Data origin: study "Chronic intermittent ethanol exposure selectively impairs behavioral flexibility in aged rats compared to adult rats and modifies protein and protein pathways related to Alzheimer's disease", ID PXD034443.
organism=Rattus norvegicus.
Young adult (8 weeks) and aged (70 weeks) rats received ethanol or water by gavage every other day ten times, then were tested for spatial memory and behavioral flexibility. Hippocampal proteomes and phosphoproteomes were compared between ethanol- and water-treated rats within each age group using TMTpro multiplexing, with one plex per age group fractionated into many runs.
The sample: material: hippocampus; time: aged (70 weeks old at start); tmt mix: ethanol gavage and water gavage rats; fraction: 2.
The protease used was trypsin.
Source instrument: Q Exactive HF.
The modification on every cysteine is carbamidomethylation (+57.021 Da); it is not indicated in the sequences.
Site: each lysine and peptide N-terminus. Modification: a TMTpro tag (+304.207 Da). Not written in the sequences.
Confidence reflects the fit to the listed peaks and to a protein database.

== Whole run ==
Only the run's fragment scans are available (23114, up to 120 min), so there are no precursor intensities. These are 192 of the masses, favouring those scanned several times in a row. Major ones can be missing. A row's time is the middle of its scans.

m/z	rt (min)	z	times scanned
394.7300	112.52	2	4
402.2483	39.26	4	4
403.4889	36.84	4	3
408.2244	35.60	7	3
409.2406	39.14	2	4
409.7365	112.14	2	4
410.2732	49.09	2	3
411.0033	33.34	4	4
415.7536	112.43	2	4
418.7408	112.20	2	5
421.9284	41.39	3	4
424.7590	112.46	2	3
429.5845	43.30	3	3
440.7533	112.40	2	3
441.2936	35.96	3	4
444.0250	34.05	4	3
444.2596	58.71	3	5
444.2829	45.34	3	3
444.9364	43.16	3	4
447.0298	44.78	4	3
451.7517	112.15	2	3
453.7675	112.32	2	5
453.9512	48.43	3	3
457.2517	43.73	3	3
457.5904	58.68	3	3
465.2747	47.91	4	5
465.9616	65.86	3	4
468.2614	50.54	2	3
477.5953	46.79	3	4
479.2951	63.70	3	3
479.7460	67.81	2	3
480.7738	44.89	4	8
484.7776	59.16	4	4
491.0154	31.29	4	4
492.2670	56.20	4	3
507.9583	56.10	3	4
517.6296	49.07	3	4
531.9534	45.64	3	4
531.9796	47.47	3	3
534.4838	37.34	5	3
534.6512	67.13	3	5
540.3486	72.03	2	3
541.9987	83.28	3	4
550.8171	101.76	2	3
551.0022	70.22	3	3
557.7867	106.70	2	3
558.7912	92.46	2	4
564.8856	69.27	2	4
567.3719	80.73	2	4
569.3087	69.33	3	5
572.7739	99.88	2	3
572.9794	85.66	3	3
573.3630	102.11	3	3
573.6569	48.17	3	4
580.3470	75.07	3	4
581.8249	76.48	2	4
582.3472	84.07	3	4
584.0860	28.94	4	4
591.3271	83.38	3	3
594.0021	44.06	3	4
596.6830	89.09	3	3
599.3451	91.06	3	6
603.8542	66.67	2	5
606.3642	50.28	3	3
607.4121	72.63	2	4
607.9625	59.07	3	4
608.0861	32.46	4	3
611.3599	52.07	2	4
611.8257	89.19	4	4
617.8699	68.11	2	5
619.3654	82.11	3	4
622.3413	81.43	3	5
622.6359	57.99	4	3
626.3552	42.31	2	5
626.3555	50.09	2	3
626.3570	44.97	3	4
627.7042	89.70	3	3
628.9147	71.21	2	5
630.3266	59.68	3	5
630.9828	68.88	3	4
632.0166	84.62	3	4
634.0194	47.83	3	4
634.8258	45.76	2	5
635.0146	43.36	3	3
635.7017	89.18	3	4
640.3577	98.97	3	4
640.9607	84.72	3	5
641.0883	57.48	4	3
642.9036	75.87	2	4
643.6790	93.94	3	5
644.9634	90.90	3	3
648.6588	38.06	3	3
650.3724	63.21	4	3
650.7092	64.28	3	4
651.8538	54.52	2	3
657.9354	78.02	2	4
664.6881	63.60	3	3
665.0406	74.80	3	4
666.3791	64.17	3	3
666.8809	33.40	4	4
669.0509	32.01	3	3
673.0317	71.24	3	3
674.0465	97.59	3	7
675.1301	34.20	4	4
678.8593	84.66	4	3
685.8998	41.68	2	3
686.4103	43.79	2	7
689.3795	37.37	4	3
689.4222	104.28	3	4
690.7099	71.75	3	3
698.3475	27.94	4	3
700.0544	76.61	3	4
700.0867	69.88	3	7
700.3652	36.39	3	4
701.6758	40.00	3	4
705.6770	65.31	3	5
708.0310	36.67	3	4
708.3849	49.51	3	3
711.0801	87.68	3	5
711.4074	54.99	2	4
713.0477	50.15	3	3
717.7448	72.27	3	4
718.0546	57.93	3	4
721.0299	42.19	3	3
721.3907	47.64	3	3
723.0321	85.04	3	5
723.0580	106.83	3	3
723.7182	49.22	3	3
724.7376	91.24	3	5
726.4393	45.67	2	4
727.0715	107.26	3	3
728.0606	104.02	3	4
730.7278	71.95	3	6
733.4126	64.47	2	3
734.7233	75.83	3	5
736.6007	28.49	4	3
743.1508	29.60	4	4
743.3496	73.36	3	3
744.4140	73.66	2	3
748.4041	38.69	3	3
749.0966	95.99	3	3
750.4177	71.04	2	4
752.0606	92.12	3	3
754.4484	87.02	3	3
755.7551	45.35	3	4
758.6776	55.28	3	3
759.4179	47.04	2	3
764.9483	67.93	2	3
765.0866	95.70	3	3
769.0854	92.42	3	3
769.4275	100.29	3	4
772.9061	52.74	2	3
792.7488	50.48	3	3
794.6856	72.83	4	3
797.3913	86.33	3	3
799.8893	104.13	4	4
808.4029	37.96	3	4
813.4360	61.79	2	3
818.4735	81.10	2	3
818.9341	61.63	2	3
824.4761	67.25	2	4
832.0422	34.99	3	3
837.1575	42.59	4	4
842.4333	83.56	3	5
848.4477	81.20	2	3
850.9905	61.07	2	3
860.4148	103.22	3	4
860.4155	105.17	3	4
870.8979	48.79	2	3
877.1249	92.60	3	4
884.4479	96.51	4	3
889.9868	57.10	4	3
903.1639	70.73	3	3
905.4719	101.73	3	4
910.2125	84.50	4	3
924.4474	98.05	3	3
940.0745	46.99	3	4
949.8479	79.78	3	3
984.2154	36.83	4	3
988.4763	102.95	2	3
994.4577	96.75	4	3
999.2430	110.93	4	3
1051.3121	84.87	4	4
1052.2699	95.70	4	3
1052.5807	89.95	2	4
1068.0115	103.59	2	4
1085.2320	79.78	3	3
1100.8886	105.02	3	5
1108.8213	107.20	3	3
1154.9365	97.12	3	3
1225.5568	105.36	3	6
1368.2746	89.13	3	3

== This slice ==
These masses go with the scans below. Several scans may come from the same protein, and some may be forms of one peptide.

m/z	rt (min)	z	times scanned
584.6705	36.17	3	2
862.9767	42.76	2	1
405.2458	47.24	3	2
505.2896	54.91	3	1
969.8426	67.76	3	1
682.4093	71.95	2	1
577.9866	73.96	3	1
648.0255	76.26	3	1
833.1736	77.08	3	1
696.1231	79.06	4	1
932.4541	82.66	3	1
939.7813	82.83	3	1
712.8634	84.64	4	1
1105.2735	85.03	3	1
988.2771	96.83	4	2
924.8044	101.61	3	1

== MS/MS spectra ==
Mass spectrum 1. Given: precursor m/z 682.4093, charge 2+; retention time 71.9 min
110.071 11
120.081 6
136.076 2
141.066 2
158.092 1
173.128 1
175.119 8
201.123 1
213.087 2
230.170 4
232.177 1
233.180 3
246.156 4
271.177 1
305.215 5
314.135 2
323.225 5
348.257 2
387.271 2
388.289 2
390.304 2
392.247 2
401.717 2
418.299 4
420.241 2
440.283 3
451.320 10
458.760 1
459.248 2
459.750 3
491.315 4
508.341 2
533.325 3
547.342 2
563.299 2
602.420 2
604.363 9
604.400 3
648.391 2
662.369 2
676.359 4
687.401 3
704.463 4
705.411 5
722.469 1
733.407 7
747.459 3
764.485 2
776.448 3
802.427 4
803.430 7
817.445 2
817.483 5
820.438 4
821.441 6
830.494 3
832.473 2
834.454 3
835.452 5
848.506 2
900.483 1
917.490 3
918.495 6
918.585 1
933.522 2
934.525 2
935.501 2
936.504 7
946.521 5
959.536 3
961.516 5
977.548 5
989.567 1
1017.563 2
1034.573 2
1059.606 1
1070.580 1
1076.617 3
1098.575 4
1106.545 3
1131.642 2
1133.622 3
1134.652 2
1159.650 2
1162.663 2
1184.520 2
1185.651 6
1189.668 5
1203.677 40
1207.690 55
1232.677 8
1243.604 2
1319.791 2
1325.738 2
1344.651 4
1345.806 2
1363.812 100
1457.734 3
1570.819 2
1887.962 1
Assigned peaks: {"y_1-NH3": 158.092, "y_1": 175.119, "y_2-NH3": 271.177, "tag ion": 305.215, "y_3": 387.271, "a_1": 390.304, "b_1": 418.299, "b_2": 547.342, "b_3": 648.391, "b_4": 747.459, "y_7": 817.483, "b_5-H2O": 830.494, "b_5": 848.506, "y_8": 946.521, "b_6-H2O": 959.536, "b_6": 977.548, "b_7": 1076.617, "p": 1363.812}
Best hit: LETVTEVIR (prob. 90%)

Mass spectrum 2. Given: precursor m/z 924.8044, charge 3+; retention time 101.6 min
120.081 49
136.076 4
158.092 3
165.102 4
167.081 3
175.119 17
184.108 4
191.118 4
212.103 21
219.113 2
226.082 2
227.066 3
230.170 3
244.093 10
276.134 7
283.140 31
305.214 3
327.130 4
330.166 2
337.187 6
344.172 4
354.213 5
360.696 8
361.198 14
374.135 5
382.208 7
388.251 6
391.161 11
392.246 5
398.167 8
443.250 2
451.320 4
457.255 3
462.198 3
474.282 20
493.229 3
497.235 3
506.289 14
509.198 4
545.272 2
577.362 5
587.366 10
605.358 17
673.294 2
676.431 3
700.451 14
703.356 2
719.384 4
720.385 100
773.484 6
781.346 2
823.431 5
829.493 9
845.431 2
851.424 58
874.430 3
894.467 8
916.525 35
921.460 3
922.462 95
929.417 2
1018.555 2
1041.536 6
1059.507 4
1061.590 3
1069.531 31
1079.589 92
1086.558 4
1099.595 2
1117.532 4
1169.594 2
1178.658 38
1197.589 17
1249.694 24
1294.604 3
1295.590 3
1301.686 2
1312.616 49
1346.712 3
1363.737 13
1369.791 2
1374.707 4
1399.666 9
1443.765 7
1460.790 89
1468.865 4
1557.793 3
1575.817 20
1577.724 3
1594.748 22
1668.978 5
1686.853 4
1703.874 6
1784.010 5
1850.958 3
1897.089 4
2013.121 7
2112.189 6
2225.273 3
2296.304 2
Assigned peaks: {"immonium F": 120.081, "immonium Y": 136.076, "y_1-NH3": 158.092, "y_1": 175.119, "int. PN-CO": 184.108, "int. AF-CO": 191.118, "int. PN": 212.103, "int. AF": 219.113, "int. QD": 244.093, "int. FQ": 276.134, "int. PNA": 283.140, "tag ion": 305.214, "int. DPN": 327.130, "int. SEL": 330.166, "y_2-NH3": 344.172, "y_2": 361.198, "int. PNAV": 382.208, "int. FQD": 391.161, "b_1": 392.246, "int. DPNA": 398.167, "int. SELI": 443.250, "y_3-NH3": 457.255, "int. AFQD": 462.198, "y_3": 474.282, "int. YSEL": 493.229, "b_2": 506.289, "int. PNAVY": 545.272, "a_3": 577.362, "y_4": 587.366, "b_3": 605.358, "y_5": 700.451, "b_4-NH3": 703.356, "b_4": 720.385, "a_5": 823.431, "y_6": 829.493, "b_5": 851.424, "a_6": 894.467, "y_7": 916.525, "b_6": 922.462, "a_7": 1041.536, "b_7": 1069.531, "y_8": 1079.589, "a_8": 1169.594, "y_9": 1178.658, "b_8": 1197.589, "y_10": 1249.694, "b_9-H2O": 1294.604, "b_9-NH3": 1295.590, "b_9": 1312.616, "y_11-NH3": 1346.712, "y_11": 1363.737, "y_12-NH3": 1443.765, "y_12": 1460.790, "y_13-H2O": 1557.793, "y_13": 1575.817, "b_12-NH3": 1577.724, "b_12": 1594.748, "y_14-NH3": 1686.853, "y_14": 1703.874, "y_15": 1850.958}
Best hit: SNVDMAFQDPNAVYSELILWR (prob. 99%)

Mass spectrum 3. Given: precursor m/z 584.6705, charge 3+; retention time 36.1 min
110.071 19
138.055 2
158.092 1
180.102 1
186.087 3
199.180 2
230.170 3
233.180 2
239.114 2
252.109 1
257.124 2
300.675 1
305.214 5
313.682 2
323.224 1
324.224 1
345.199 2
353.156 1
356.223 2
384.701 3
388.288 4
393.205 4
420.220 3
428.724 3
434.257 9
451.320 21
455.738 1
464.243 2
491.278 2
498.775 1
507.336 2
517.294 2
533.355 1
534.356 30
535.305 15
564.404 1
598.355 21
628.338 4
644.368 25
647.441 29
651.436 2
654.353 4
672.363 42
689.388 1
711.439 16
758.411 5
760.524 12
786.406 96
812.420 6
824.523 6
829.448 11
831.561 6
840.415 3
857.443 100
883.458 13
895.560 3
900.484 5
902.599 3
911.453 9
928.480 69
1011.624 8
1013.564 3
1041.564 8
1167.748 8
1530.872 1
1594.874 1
Assigned peaks: {"immonium H": 110.071, "int. NA-CO": 158.092, "int. NA": 186.087, "int. TH": 239.114, "int. HN": 252.109, "int. NAA": 257.124, "tag ion": 305.214, "y_3-CH4SO²⁺": 324.224, "int. THN": 353.156, "y_3²⁺": 356.223, "b_4-H2O²⁺": 384.701, "b_5-H2O²⁺": 420.220, "b_1": 434.257, "y_1": 451.320, "b_6-H2O²⁺": 455.738, "b_2-H2O": 517.294, "y_2-CH4SO": 534.356, "b_2": 535.305, "y_2": 598.355, "a_3": 644.368, "y_3-CH4SO": 647.441, "b_3-H2O": 654.353, "b_3": 672.363, "y_3": 711.439, "a_4": 758.411, "y_4-CH4SO": 760.524, "b_4": 786.406, "y_4": 824.523, "a_5": 829.448, "y_5-CH4SO": 831.561, "b_5-NH3": 840.415, "b_5": 857.443, "y_5": 895.560, "a_6": 900.484, "y_6-CH4SO": 902.599, "b_6-NH3": 911.453, "b_6": 928.480, "a_7": 1013.564, "b_7": 1041.564}
Best hit: ETHNAAIIM[Oxidation]K (prob. 99%)

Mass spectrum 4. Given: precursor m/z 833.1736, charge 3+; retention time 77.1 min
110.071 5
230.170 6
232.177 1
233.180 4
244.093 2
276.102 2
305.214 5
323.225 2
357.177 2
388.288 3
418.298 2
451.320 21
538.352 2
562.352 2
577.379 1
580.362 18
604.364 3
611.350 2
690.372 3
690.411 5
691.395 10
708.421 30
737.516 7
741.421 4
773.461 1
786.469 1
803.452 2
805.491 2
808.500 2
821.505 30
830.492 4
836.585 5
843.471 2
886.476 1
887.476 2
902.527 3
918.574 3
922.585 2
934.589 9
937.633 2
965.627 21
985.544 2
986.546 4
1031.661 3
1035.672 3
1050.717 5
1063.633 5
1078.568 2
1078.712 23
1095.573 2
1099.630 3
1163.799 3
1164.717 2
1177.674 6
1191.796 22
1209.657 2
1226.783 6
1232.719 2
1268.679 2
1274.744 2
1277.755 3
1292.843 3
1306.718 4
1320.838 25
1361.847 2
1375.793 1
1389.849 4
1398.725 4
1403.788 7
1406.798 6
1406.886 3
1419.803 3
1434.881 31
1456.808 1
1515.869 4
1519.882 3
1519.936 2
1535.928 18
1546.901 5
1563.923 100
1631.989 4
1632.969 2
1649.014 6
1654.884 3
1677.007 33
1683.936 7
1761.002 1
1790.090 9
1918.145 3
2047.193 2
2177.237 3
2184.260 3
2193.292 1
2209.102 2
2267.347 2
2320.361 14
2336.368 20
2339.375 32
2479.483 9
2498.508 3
Assigned peaks: {"int. EN": 244.093, "tag ion": 305.214, "int. LEN": 357.177, "y_1": 451.320, "y_2-H2O": 562.352, "y_2": 580.362, "y_3-H2O": 690.411, "y_3-NH3": 691.395, "y_3": 708.421, "b_1": 737.516, "b_8-H2O²⁺": 773.461, "y_4": 821.505, "b_9-NH3²⁺": 830.492, "b_2": 836.585, "y_5": 934.589, "a_3": 937.633, "b_3": 965.627, "a_4": 1050.717, "y_6": 1063.633, "b_4": 1078.712, "a_5": 1163.799, "y_7": 1177.674, "b_5": 1191.796, "a_6": 1292.843, "y_8": 1306.718, "b_6": 1320.838, "a_7": 1406.886, "y_9": 1419.803, "b_7": 1434.881, "y_10-NH3": 1515.869, "a_8": 1535.928, "b_8-NH3": 1546.901, "b_8": 1563.923, "a_9": 1649.014, "b_9": 1677.007, "y_12": 1761.002, "b_10": 1790.090, "b_11": 1918.145, "b_12": 2047.193}
Best hit: KVEILENEIIQEK (prob. 99%)

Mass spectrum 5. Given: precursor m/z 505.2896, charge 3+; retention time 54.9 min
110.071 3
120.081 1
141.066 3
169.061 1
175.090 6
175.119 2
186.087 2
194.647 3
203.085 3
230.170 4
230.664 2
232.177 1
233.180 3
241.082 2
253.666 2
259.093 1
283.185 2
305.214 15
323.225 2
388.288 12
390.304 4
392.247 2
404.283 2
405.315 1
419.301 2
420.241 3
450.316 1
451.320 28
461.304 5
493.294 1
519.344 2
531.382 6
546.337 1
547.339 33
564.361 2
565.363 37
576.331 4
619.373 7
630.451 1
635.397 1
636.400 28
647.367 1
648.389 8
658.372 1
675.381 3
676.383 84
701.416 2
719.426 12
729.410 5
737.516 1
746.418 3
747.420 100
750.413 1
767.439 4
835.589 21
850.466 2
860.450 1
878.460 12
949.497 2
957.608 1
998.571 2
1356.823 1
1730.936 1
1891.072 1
Assigned peaks: {"int. AM-CO": 175.090, "int. AN": 186.087, "int. AM": 203.085, "int. EE-H2O": 241.082, "int. EE": 259.093, "y_2²⁺": 283.185, "tag ion": 305.214, "a_1": 390.304, "y_1": 451.320, "a_2": 519.344, "b_2": 547.339, "y_2": 565.363, "y_3-NH3": 619.373, "y_3": 636.400, "a_3": 648.389, "b_3-H2O": 658.372, "b_3": 676.383, "a_4": 719.426, "b_4-H2O": 729.410, "b_4": 747.420, "y_4-NH3": 750.413, "y_4": 767.439, "a_5": 850.466, "b_5-H2O": 860.450, "b_5": 878.460, "b_6": 949.497}
Best hit: LEEAMANK (prob. 99%)

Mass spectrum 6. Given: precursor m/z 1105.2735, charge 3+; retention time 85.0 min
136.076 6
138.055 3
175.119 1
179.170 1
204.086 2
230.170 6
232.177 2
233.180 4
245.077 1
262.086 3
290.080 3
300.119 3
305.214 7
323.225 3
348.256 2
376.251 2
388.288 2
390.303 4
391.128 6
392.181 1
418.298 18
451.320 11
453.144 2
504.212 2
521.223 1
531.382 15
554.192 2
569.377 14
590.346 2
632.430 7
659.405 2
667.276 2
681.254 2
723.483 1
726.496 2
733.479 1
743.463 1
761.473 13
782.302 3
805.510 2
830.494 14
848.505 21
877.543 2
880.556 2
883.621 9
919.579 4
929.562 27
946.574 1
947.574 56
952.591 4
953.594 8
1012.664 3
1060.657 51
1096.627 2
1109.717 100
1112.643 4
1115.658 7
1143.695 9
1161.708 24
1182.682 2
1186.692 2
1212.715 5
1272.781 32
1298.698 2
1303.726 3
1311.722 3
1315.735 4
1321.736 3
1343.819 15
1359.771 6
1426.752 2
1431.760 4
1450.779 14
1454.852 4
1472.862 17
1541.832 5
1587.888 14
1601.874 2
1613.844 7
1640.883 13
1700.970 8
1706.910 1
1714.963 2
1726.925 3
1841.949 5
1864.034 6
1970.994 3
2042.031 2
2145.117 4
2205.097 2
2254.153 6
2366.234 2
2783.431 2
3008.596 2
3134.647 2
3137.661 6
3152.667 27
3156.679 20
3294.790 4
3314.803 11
Assigned peaks: {"immonium Y": 136.076, "int. DE": 245.077, "int. TC": 262.086, "int. CE": 290.080, "tag ion": 305.214, "a_1": 390.303, "int. TCE": 391.128, "int. YLD": 392.181, "b_1": 418.298, "y_1": 451.320, "int. CEY": 453.144, "int. ITCE": 504.212, "int. EYLD": 521.223, "b_2": 531.382, "int. TCEY": 554.192, "b_3": 632.430, "int. PEK": 659.405, "a_4": 733.479, "b_4-H2O": 743.463, "b_4": 761.473, "b_5-H2O": 830.494, "b_5": 848.505, "y_2": 883.621, "a_6": 919.579, "b_6-H2O": 929.562, "b_6": 947.574, "y_3": 1012.664, "b_7": 1060.657, "y_4": 1109.717, "b_8-H2O": 1143.695, "b_8": 1161.708, "y_5": 1272.781, "b_9-H2O": 1303.726, "b_9": 1321.736, "y_6": 1343.819, "b_10": 1450.779, "y_7-H2O": 1454.852, "y_7": 1472.862, "y_8": 1587.888, "b_11": 1613.844, "y_9": 1700.970, "b_12": 1726.925, "b_13": 1841.949, "y_10": 1864.034, "b_14": 1970.994, "b_15": 2042.031, "b_16": 2205.097, "y_13": 2254.153, "y_18": 2783.431}
Best hit: LITESVITCEYLDEAYPEKK (prob. 99%)

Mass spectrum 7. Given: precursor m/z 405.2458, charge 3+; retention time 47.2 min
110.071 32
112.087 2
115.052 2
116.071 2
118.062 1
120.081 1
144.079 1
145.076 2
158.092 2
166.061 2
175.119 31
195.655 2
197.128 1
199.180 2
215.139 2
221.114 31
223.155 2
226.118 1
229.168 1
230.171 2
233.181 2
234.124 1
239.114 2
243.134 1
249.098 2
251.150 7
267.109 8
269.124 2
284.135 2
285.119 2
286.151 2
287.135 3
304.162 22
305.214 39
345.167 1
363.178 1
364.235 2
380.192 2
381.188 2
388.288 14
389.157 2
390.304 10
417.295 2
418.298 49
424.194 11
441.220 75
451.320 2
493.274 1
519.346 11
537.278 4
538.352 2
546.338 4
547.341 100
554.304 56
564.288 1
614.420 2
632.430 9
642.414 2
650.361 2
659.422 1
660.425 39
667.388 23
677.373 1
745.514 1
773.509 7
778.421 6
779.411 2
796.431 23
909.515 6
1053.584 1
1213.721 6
Assigned peaks: {"immonium H": 110.071, "immonium R-NH3": 112.087, "y_1-NH3": 158.092, "y_1": 175.119, "int. EL-CO": 215.139, "y_3²⁺": 221.114, "int. LH-CO": 223.155, "int. HE-CO": 239.114, "int. EL": 243.134, "int. HE-H2O": 249.098, "int. LH": 251.150, "int. HE": 267.109, "y_2-H2O": 286.151, "y_2-NH3": 287.135, "y_2": 304.162, "tag ion": 305.214, "int. LLH": 364.235, "int. LHE": 380.192, "a_1": 390.304, "b_1": 418.298, "y_3-NH3": 424.194, "y_3": 441.220, "int. ELLH": 493.274, "a_2": 519.346, "y_4-NH3": 537.278, "b_2": 547.341, "y_4": 554.304, "a_3": 632.430, "b_3-H2O": 642.414, "y_5-NH3": 650.361, "b_3": 660.425, "y_5": 667.388, "a_4": 745.514, "b_4": 773.509, "y_6-H2O": 778.421, "y_6-NH3": 779.411, "y_6": 796.431, "p": 1213.721}
Best hit: LELLHER (prob. 99%)

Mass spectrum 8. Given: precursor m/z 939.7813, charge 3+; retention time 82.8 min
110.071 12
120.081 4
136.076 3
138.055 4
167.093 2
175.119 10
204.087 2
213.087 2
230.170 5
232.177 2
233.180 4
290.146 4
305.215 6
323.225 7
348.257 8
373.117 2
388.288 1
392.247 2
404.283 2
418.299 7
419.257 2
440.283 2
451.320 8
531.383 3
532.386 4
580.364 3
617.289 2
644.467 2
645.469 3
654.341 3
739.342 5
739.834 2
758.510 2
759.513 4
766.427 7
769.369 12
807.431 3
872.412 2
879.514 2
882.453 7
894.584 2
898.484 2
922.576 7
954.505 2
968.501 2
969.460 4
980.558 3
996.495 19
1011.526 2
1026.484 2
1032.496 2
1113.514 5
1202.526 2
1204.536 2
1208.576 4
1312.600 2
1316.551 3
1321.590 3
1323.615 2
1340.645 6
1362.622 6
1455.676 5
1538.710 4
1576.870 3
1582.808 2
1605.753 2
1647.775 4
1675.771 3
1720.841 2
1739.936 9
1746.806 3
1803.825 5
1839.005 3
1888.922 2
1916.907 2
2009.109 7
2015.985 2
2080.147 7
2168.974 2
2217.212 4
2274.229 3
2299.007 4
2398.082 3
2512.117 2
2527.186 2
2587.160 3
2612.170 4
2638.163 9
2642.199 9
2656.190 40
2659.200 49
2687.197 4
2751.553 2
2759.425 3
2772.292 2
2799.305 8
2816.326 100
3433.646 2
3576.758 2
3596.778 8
Assigned peaks: {"immonium F": 120.081, "y_1": 175.119, "y_2": 290.146, "tag ion": 305.215, "b_1": 419.257, "y_5": 617.289, "b_5": 807.431, "y_8": 872.412, "b_6": 954.505, "y_9": 969.460, "b_7": 1011.526, "y_10": 1026.484, "y_11": 1113.514, "y_13-NH3": 1323.615, "y_13": 1340.645, "y_14": 1455.676, "b_12": 1605.753, "y_21": 2168.974}
Best hit: NVMSAFGLTDDQVSGPPSAPTEDR with a sodium ion in place of a proton (+21.982 Da); the site is not settled (prob. 40%)

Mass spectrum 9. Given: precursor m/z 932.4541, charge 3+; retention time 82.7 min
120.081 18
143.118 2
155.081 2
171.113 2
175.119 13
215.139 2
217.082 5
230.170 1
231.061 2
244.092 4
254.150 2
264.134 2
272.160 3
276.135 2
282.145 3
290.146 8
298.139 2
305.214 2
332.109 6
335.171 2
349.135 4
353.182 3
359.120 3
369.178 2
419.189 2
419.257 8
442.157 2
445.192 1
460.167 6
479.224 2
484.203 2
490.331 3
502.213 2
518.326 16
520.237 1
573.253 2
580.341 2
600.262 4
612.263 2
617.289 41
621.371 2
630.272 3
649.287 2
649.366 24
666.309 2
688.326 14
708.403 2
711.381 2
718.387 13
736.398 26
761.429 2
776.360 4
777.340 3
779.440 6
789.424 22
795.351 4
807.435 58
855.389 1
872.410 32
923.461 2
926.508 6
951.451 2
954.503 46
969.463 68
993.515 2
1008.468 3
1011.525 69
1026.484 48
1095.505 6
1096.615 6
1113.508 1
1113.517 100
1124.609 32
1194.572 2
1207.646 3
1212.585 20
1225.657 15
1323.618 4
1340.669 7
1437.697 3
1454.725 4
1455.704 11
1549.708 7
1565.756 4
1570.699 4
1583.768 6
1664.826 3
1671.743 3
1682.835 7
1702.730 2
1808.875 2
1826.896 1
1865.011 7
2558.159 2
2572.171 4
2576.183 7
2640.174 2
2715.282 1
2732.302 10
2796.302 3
Assigned peaks: {"immonium F": 120.081, "int. GL-CO": 143.118, "int. GP": 155.081, "int. GL": 171.113, "y_1": 175.119, "int. LT": 215.139, "int. TD": 217.082, "int. DD": 231.061, "int. DQ": 244.092, "int. GLT-H2O": 254.150, "int. PPS-H2O": 264.134, "int. GLT": 272.160, "int. AFG": 276.135, "int. PPS": 282.145, "y_2": 290.146, "tag ion": 305.214, "int. TDD": 332.109, "int. PPSA": 353.182, "int. DDQ": 359.120, "y_3": 419.189, "b_1": 419.257, "int. LTDD": 445.192, "int. TDDQ": 460.167, "a_2": 490.331, "b_2": 518.326, "y_4": 520.237, "y_5-NH3": 600.262, "y_5": 617.289, "a_3": 621.371, "b_3": 649.366, "y_6": 688.326, "a_4": 708.403, "b_4-H2O": 718.387, "b_4": 736.398, "y_15-NH3²⁺": 777.340, "a_5": 779.440, "b_5-H2O": 789.424, "b_5": 807.435, "y_8-NH3": 855.389, "y_8": 872.410, "a_6": 926.508, "y_9-H2O": 951.451, "b_6": 954.503, "y_9": 969.463, "b_7-H2O": 993.515, "y_10-H2O": 1008.468, "b_7": 1011.525, "y_10": 1026.484, "y_11-H2O": 1095.505, "a_8": 1096.615, "y_11": 1113.517, "b_8": 1124.609, "y_12-H2O": 1194.572, "b_9-H2O": 1207.646, "y_12": 1212.585, "b_9": 1225.657, "y_13-NH3": 1323.618, "b_11-H2O": 1437.697, "b_11": 1455.704, "b_12-H2O": 1565.756, "y_15": 1570.699, "b_12": 1583.768, "b_13-H2O": 1664.826, "y_16": 1671.743, "b_13": 1682.835, "b_15-H2O": 1808.875, "b_15": 1826.896}
Best hit: NVMSAFGLTDDQVSGPPSAPTEDR (prob. 99%)

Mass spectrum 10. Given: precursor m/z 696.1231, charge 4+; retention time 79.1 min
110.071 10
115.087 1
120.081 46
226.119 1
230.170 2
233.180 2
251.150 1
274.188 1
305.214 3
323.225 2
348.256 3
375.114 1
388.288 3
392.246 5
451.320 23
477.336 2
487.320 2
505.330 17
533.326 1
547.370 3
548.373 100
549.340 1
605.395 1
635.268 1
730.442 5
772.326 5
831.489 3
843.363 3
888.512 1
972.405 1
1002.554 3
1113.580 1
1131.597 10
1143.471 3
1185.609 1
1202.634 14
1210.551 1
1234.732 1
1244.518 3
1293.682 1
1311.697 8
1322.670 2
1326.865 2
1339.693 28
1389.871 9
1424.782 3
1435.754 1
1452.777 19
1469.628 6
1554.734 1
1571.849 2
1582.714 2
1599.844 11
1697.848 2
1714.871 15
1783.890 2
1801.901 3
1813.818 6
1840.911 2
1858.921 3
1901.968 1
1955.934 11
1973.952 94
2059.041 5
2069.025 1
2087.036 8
Assigned peaks: {"immonium H": 110.071, "immonium F": 120.081, "int. PQ": 226.119, "int. HL": 251.150, "tag ion": 305.214, "int. DSGD": 375.114, "b_1": 392.246, "y_1": 451.320, "a_2": 477.336, "b_2-H2O": 487.320, "b_2": 505.330, "y_2": 548.373, "b_4": 730.442, "b_5": 831.489, "b_6": 888.512, "b_7": 1002.554, "b_8-H2O": 1113.580, "b_8": 1131.597, "b_9-NH3": 1185.609, "b_9": 1202.634, "y_9-H2O": 1311.697, "b_10-NH3": 1322.670, "b_10": 1339.693, "y_10-H2O": 1424.782, "b_11-NH3": 1435.754, "b_11": 1452.777, "a_12": 1571.849, "b_12": 1599.844, "b_13-NH3": 1697.848, "b_13": 1714.871, "b_14-H2O": 1783.890, "b_14": 1801.901, "b_15-H2O": 1840.911, "b_15": 1858.921, "b_16-H2O": 1955.934, "b_16": 1973.952, "a_17": 2059.041, "b_17-H2O": 2069.025, "b_17": 2087.036}
Best hit: SLPQTGNEAHLFDSGDIFPK (prob. 99%)

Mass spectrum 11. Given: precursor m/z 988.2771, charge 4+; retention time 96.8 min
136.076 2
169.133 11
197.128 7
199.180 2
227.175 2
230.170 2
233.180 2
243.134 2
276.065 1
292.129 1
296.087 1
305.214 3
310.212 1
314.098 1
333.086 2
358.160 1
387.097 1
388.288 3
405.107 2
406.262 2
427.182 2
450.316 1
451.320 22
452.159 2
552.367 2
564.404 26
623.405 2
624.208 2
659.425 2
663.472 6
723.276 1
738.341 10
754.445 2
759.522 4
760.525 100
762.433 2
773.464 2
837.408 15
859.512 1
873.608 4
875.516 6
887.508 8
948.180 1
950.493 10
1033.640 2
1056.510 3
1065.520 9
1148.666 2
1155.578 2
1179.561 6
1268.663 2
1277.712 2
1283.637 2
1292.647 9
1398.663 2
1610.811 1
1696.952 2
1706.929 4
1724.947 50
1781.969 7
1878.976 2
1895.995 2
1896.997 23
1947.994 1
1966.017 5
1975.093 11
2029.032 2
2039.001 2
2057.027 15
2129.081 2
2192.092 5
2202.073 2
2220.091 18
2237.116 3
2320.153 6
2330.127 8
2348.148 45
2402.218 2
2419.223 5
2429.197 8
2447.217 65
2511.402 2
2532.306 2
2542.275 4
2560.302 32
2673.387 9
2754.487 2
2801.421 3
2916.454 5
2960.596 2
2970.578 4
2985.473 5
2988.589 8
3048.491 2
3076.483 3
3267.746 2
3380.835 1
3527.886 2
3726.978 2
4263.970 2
Assigned peaks: {"immonium Y": 136.076, "int. PV-CO": 169.133, "int. PV": 197.128, "int. LI-CO": 199.180, "int. LI": 227.175, "int. IE": 243.134, "int. DC": 276.065, "int. YQ": 292.129, "tag ion": 305.214, "int. IPV": 310.212, "int. CGD": 333.086, "int. IED": 358.160, "int. EDC-H2O": 387.097, "int. EDC": 405.107, "b_1": 406.262, "y_1": 451.320, "int. CYQ": 452.159, "y_2": 564.404, "y_3": 663.472, "b_4": 738.341, "y_4": 760.525, "b_5": 837.408, "y_5": 873.608, "b_6": 950.493, "y_6": 1033.640, "b_7": 1065.520, "y_7": 1148.666, "b_8": 1179.561, "y_8": 1277.712, "b_9": 1292.647, "a_10": 1696.952, "b_10-H2O": 1706.929, "b_10": 1724.947, "b_11": 1781.969, "b_12-H2O": 1878.976, "b_12": 1896.997, "a_13": 2029.032, "b_13-H2O": 2039.001, "b_13": 2057.027, "a_14": 2192.092, "b_14-H2O": 2202.073, "b_14": 2220.091, "a_15": 2320.153, "b_15-H2O": 2330.127, "b_15": 2348.148, "a_16": 2419.223, "b_16-H2O": 2429.197, "b_16": 2447.217, "a_17": 2532.306, "b_17-H2O": 2542.275, "b_17": 2560.302, "b_18": 2673.387, "y_18-NH3": 2754.487}
Best hit: TCGDVLDNLKGDCYQVLIEDCIPVLK (prob. 99%)

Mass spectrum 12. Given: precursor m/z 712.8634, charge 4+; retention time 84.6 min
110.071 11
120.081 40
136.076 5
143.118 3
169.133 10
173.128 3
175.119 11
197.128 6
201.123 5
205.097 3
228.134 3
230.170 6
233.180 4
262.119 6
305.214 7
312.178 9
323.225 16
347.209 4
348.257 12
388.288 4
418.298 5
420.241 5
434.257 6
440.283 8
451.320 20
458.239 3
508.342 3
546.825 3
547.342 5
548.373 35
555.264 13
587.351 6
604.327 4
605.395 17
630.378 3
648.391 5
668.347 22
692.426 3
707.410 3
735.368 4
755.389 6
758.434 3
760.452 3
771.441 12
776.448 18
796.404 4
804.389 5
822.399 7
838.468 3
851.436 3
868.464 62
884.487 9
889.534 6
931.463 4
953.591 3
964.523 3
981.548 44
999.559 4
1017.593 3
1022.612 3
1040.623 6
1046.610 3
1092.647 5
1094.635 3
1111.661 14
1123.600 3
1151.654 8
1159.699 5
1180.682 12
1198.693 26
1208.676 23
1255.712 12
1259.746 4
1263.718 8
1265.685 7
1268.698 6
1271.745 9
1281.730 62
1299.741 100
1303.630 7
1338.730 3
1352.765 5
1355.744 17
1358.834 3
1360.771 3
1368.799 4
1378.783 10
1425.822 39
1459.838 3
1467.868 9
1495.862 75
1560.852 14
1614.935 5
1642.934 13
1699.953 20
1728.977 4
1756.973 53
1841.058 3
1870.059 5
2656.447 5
Assigned peaks: no assignments
Best hit: unidentified

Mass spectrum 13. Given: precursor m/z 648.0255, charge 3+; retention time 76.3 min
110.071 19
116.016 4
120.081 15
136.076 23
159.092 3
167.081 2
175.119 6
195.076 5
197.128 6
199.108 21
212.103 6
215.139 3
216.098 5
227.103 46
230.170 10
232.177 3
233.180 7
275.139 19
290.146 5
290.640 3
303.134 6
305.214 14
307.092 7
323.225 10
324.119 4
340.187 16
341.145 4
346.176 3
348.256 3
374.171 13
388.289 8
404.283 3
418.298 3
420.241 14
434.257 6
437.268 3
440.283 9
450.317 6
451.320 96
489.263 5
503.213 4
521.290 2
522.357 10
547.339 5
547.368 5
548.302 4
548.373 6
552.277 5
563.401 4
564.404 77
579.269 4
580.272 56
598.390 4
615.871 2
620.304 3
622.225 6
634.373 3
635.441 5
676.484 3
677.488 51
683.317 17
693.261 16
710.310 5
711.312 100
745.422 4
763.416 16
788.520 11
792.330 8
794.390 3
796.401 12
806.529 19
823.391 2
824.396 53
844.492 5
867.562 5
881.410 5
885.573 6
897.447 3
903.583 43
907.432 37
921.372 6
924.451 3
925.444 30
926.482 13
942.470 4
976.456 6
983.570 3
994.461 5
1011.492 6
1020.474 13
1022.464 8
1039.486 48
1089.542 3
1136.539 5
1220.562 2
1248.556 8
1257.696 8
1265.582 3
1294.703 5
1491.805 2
Assigned peaks: {"int. LT-H2O": 197.128, "int. PE-CO": 199.108, "int. NP": 212.103, "int. LT": 215.139, "int. TN": 216.098, "int. PE": 227.103, "tag ion": 305.214, "int. PEL": 340.187, "int. NPE": 341.145, "b_1": 420.241, "y_1": 451.320, "a_2": 552.277, "y_2": 564.404, "b_2": 580.272, "y_3": 677.488, "a_3": 683.317, "b_3": 711.312, "y_4-H2O": 788.520, "a_4": 796.401, "y_4": 806.529, "b_4": 824.396, "y_5-H2O": 885.573, "a_5": 897.447, "y_5": 903.583, "b_5-H2O": 907.432, "b_5": 925.444, "a_6": 1011.492, "b_6-NH3": 1022.464, "b_6": 1039.486, "b_7": 1136.539, "b_8-NH3": 1248.556, "b_8": 1265.582}
Best hit: DCMLTNPELLK (prob. 99%)

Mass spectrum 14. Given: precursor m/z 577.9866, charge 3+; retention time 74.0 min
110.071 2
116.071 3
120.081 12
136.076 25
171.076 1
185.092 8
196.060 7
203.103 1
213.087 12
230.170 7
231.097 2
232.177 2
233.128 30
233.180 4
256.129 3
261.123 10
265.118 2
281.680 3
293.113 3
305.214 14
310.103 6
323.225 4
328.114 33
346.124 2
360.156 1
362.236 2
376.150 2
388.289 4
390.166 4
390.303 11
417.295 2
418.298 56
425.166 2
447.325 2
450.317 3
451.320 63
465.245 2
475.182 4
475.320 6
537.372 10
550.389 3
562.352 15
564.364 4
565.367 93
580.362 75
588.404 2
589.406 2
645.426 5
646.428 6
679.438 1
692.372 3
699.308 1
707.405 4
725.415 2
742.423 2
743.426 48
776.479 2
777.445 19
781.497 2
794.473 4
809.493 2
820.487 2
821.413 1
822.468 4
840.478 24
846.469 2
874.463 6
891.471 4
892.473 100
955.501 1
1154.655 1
Assigned peaks: {"immonium F": 120.081, "immonium Y": 136.076, "int. PD-CO": 185.092, "int. PD": 213.087, "int. PY-CO": 233.128, "int. PY": 261.123, "int. YE-CO": 265.118, "y_2-H2O²⁺": 281.680, "int. YE": 293.113, "tag ion": 305.214, "int. PDD": 328.114, "int. FPD": 360.156, "int. DPY": 376.150, "int. PYE": 390.166, "a_1": 390.303, "b_1": 418.298, "int. PDDP": 425.166, "y_1": 451.320, "int. FPDD": 475.182, "a_2": 537.372, "y_2-H2O": 562.352, "b_2": 565.367, "y_2": 580.362, "y_3-H2O": 725.415, "y_3": 743.426, "b_4": 777.445, "y_4-H2O": 822.468, "y_4": 840.478, "b_5-H2O": 874.463, "b_5": 892.473, "y_5": 955.501}
Best hit: LFPDDPYEK (prob. 99%)

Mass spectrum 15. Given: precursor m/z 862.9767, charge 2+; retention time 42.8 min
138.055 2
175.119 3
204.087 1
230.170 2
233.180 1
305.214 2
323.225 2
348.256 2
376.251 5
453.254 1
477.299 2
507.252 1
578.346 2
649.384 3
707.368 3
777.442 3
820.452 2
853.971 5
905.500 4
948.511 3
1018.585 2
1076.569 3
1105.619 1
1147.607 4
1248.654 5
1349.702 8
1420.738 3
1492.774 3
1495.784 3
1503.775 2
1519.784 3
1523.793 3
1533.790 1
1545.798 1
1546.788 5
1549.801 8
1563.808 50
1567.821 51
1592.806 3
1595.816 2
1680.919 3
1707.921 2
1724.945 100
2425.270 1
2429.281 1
Assigned peaks: {"y_1": 175.119, "tag ion": 305.214, "a_1": 348.256, "b_1": 376.251, "b_2": 477.299, "y_5": 507.252, "b_3": 578.346, "b_4": 649.384, "y_7": 707.368, "b_5": 777.442, "y_8": 820.452, "p-H2O²⁺": 853.971, "b_6": 905.500, "y_9": 948.511, "b_7": 1018.585, "y_10": 1076.569, "b_8": 1105.619, "y_11": 1147.607, "y_12": 1248.654, "y_13": 1349.702, "p": 1724.945}
Best hit: ATTAQQISLSSGTR (prob. 99%)

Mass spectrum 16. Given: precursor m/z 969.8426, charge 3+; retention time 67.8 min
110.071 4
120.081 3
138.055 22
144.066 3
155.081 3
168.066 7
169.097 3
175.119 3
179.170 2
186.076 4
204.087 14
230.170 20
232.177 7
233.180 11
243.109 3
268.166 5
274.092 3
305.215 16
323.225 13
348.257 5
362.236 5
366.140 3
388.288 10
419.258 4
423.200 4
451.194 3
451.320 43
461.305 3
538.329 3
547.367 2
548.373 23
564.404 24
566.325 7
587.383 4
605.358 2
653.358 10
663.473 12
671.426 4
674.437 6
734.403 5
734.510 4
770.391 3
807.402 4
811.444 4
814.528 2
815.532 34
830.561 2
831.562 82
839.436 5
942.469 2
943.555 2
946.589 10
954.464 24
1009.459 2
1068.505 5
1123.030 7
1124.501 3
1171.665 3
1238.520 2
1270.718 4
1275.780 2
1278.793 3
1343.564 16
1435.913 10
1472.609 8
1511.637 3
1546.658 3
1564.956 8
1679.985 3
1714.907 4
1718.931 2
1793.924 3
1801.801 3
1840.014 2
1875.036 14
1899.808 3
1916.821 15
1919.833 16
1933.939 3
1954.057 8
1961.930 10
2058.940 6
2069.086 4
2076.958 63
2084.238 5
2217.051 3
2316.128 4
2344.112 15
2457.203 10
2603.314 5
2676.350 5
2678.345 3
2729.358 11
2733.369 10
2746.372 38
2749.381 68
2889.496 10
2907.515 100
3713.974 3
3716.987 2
Assigned peaks: {"immonium F": 120.081, "int. PA": 169.097, "int. PAV": 268.166, "tag ion": 305.215, "b_1": 362.236, "b_2": 419.258, "y_1": 451.320, "a_3": 538.329, "y_2": 564.404, "b_3": 566.325, "int. GKD": 605.358, "b_4": 653.358, "y_3": 663.473, "int. DEGK": 734.403, "y_4": 734.510, "a_5": 811.444, "y_5-NH3": 814.528, "y_5": 831.562, "b_5": 839.436, "y_6": 946.589, "b_6": 954.464, "b_7": 1068.505, "b_15²⁺": 1123.030, "b_9": 1343.564, "y_8": 1435.913, "b_10": 1472.609, "y_9": 1564.956, "y_10": 1679.985, "y_11": 1840.014, "a_12": 1933.939, "y_12": 1954.057, "b_12": 1961.930, "b_13-H2O": 2058.940, "y_13": 2069.086, "b_13": 2076.958, "a_16": 2316.128, "b_16": 2344.112, "b_17": 2457.203, "p": 2907.515}
Best hit: GGFSWDNCDEGKDPAVIK (prob. 99%)

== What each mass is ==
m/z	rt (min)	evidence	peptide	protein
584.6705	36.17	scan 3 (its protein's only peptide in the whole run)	ETHNAAIIM[Oxidation]K	Gmfb (rests on one peptide)
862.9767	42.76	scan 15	ATTAQQISLSSGTR	Sugp2
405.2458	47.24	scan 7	LELLHER	Ccdc88a
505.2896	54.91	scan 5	LEEAMANK	Gsto1
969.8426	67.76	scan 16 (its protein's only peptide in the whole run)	GGFSWDNCDEGKDPAVIK	Gm2a (rests on one peptide)
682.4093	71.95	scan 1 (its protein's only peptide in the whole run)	LETVTEVIR	Ahi1 (rests on one peptide)
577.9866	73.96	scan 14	LFPDDPYEK	Gsto1
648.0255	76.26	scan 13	DCMLTNPELLK	Tubgcp2
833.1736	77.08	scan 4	KVEILENEIIQEK	Ccdc88a
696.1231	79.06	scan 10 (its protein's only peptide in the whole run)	SLPQTGNEAHLFDSGDIFPK	Washc2 (rests on one peptide)
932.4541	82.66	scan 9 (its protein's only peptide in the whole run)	NVMSAFGLTDDQVSGPPSAPTEDR	Tfg (rests on one peptide)
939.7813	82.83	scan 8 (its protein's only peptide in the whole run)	NVMSAFGLTDDQVSGPPSAPTEDR, carrying a sodium ion in place of a proton (+21.982 Da) at an undetermined site (only a guess)	Tfg, if the peptide is right (rests on one peptide)
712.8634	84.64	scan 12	unlabelled	-
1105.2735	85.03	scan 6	LITESVITCEYLDEAYPEKK	Gsto1
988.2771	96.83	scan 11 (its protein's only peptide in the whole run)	TCGDVLDNLKGDCYQVLIEDCIPVLK	Sms (rests on one peptide)
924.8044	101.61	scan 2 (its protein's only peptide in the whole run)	SNVDMAFQDPNAVYSELILWR	Dmxl1 (rests on one peptide)

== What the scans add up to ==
- Scans 4 and 7: 2 peptides of Coiled coil domain containing 88A (Ccdc88a, A0ABK0LW68). These scans cover residues 506-518 and 1163-1169 of its 2016 residues.
- Scans 5, 6 and 14: 3 peptides of Glutathione S-transferase omega-1 (Gsto1, Q9Z339). These scans cover residues 82-110 and 153-160 of its 241 residues.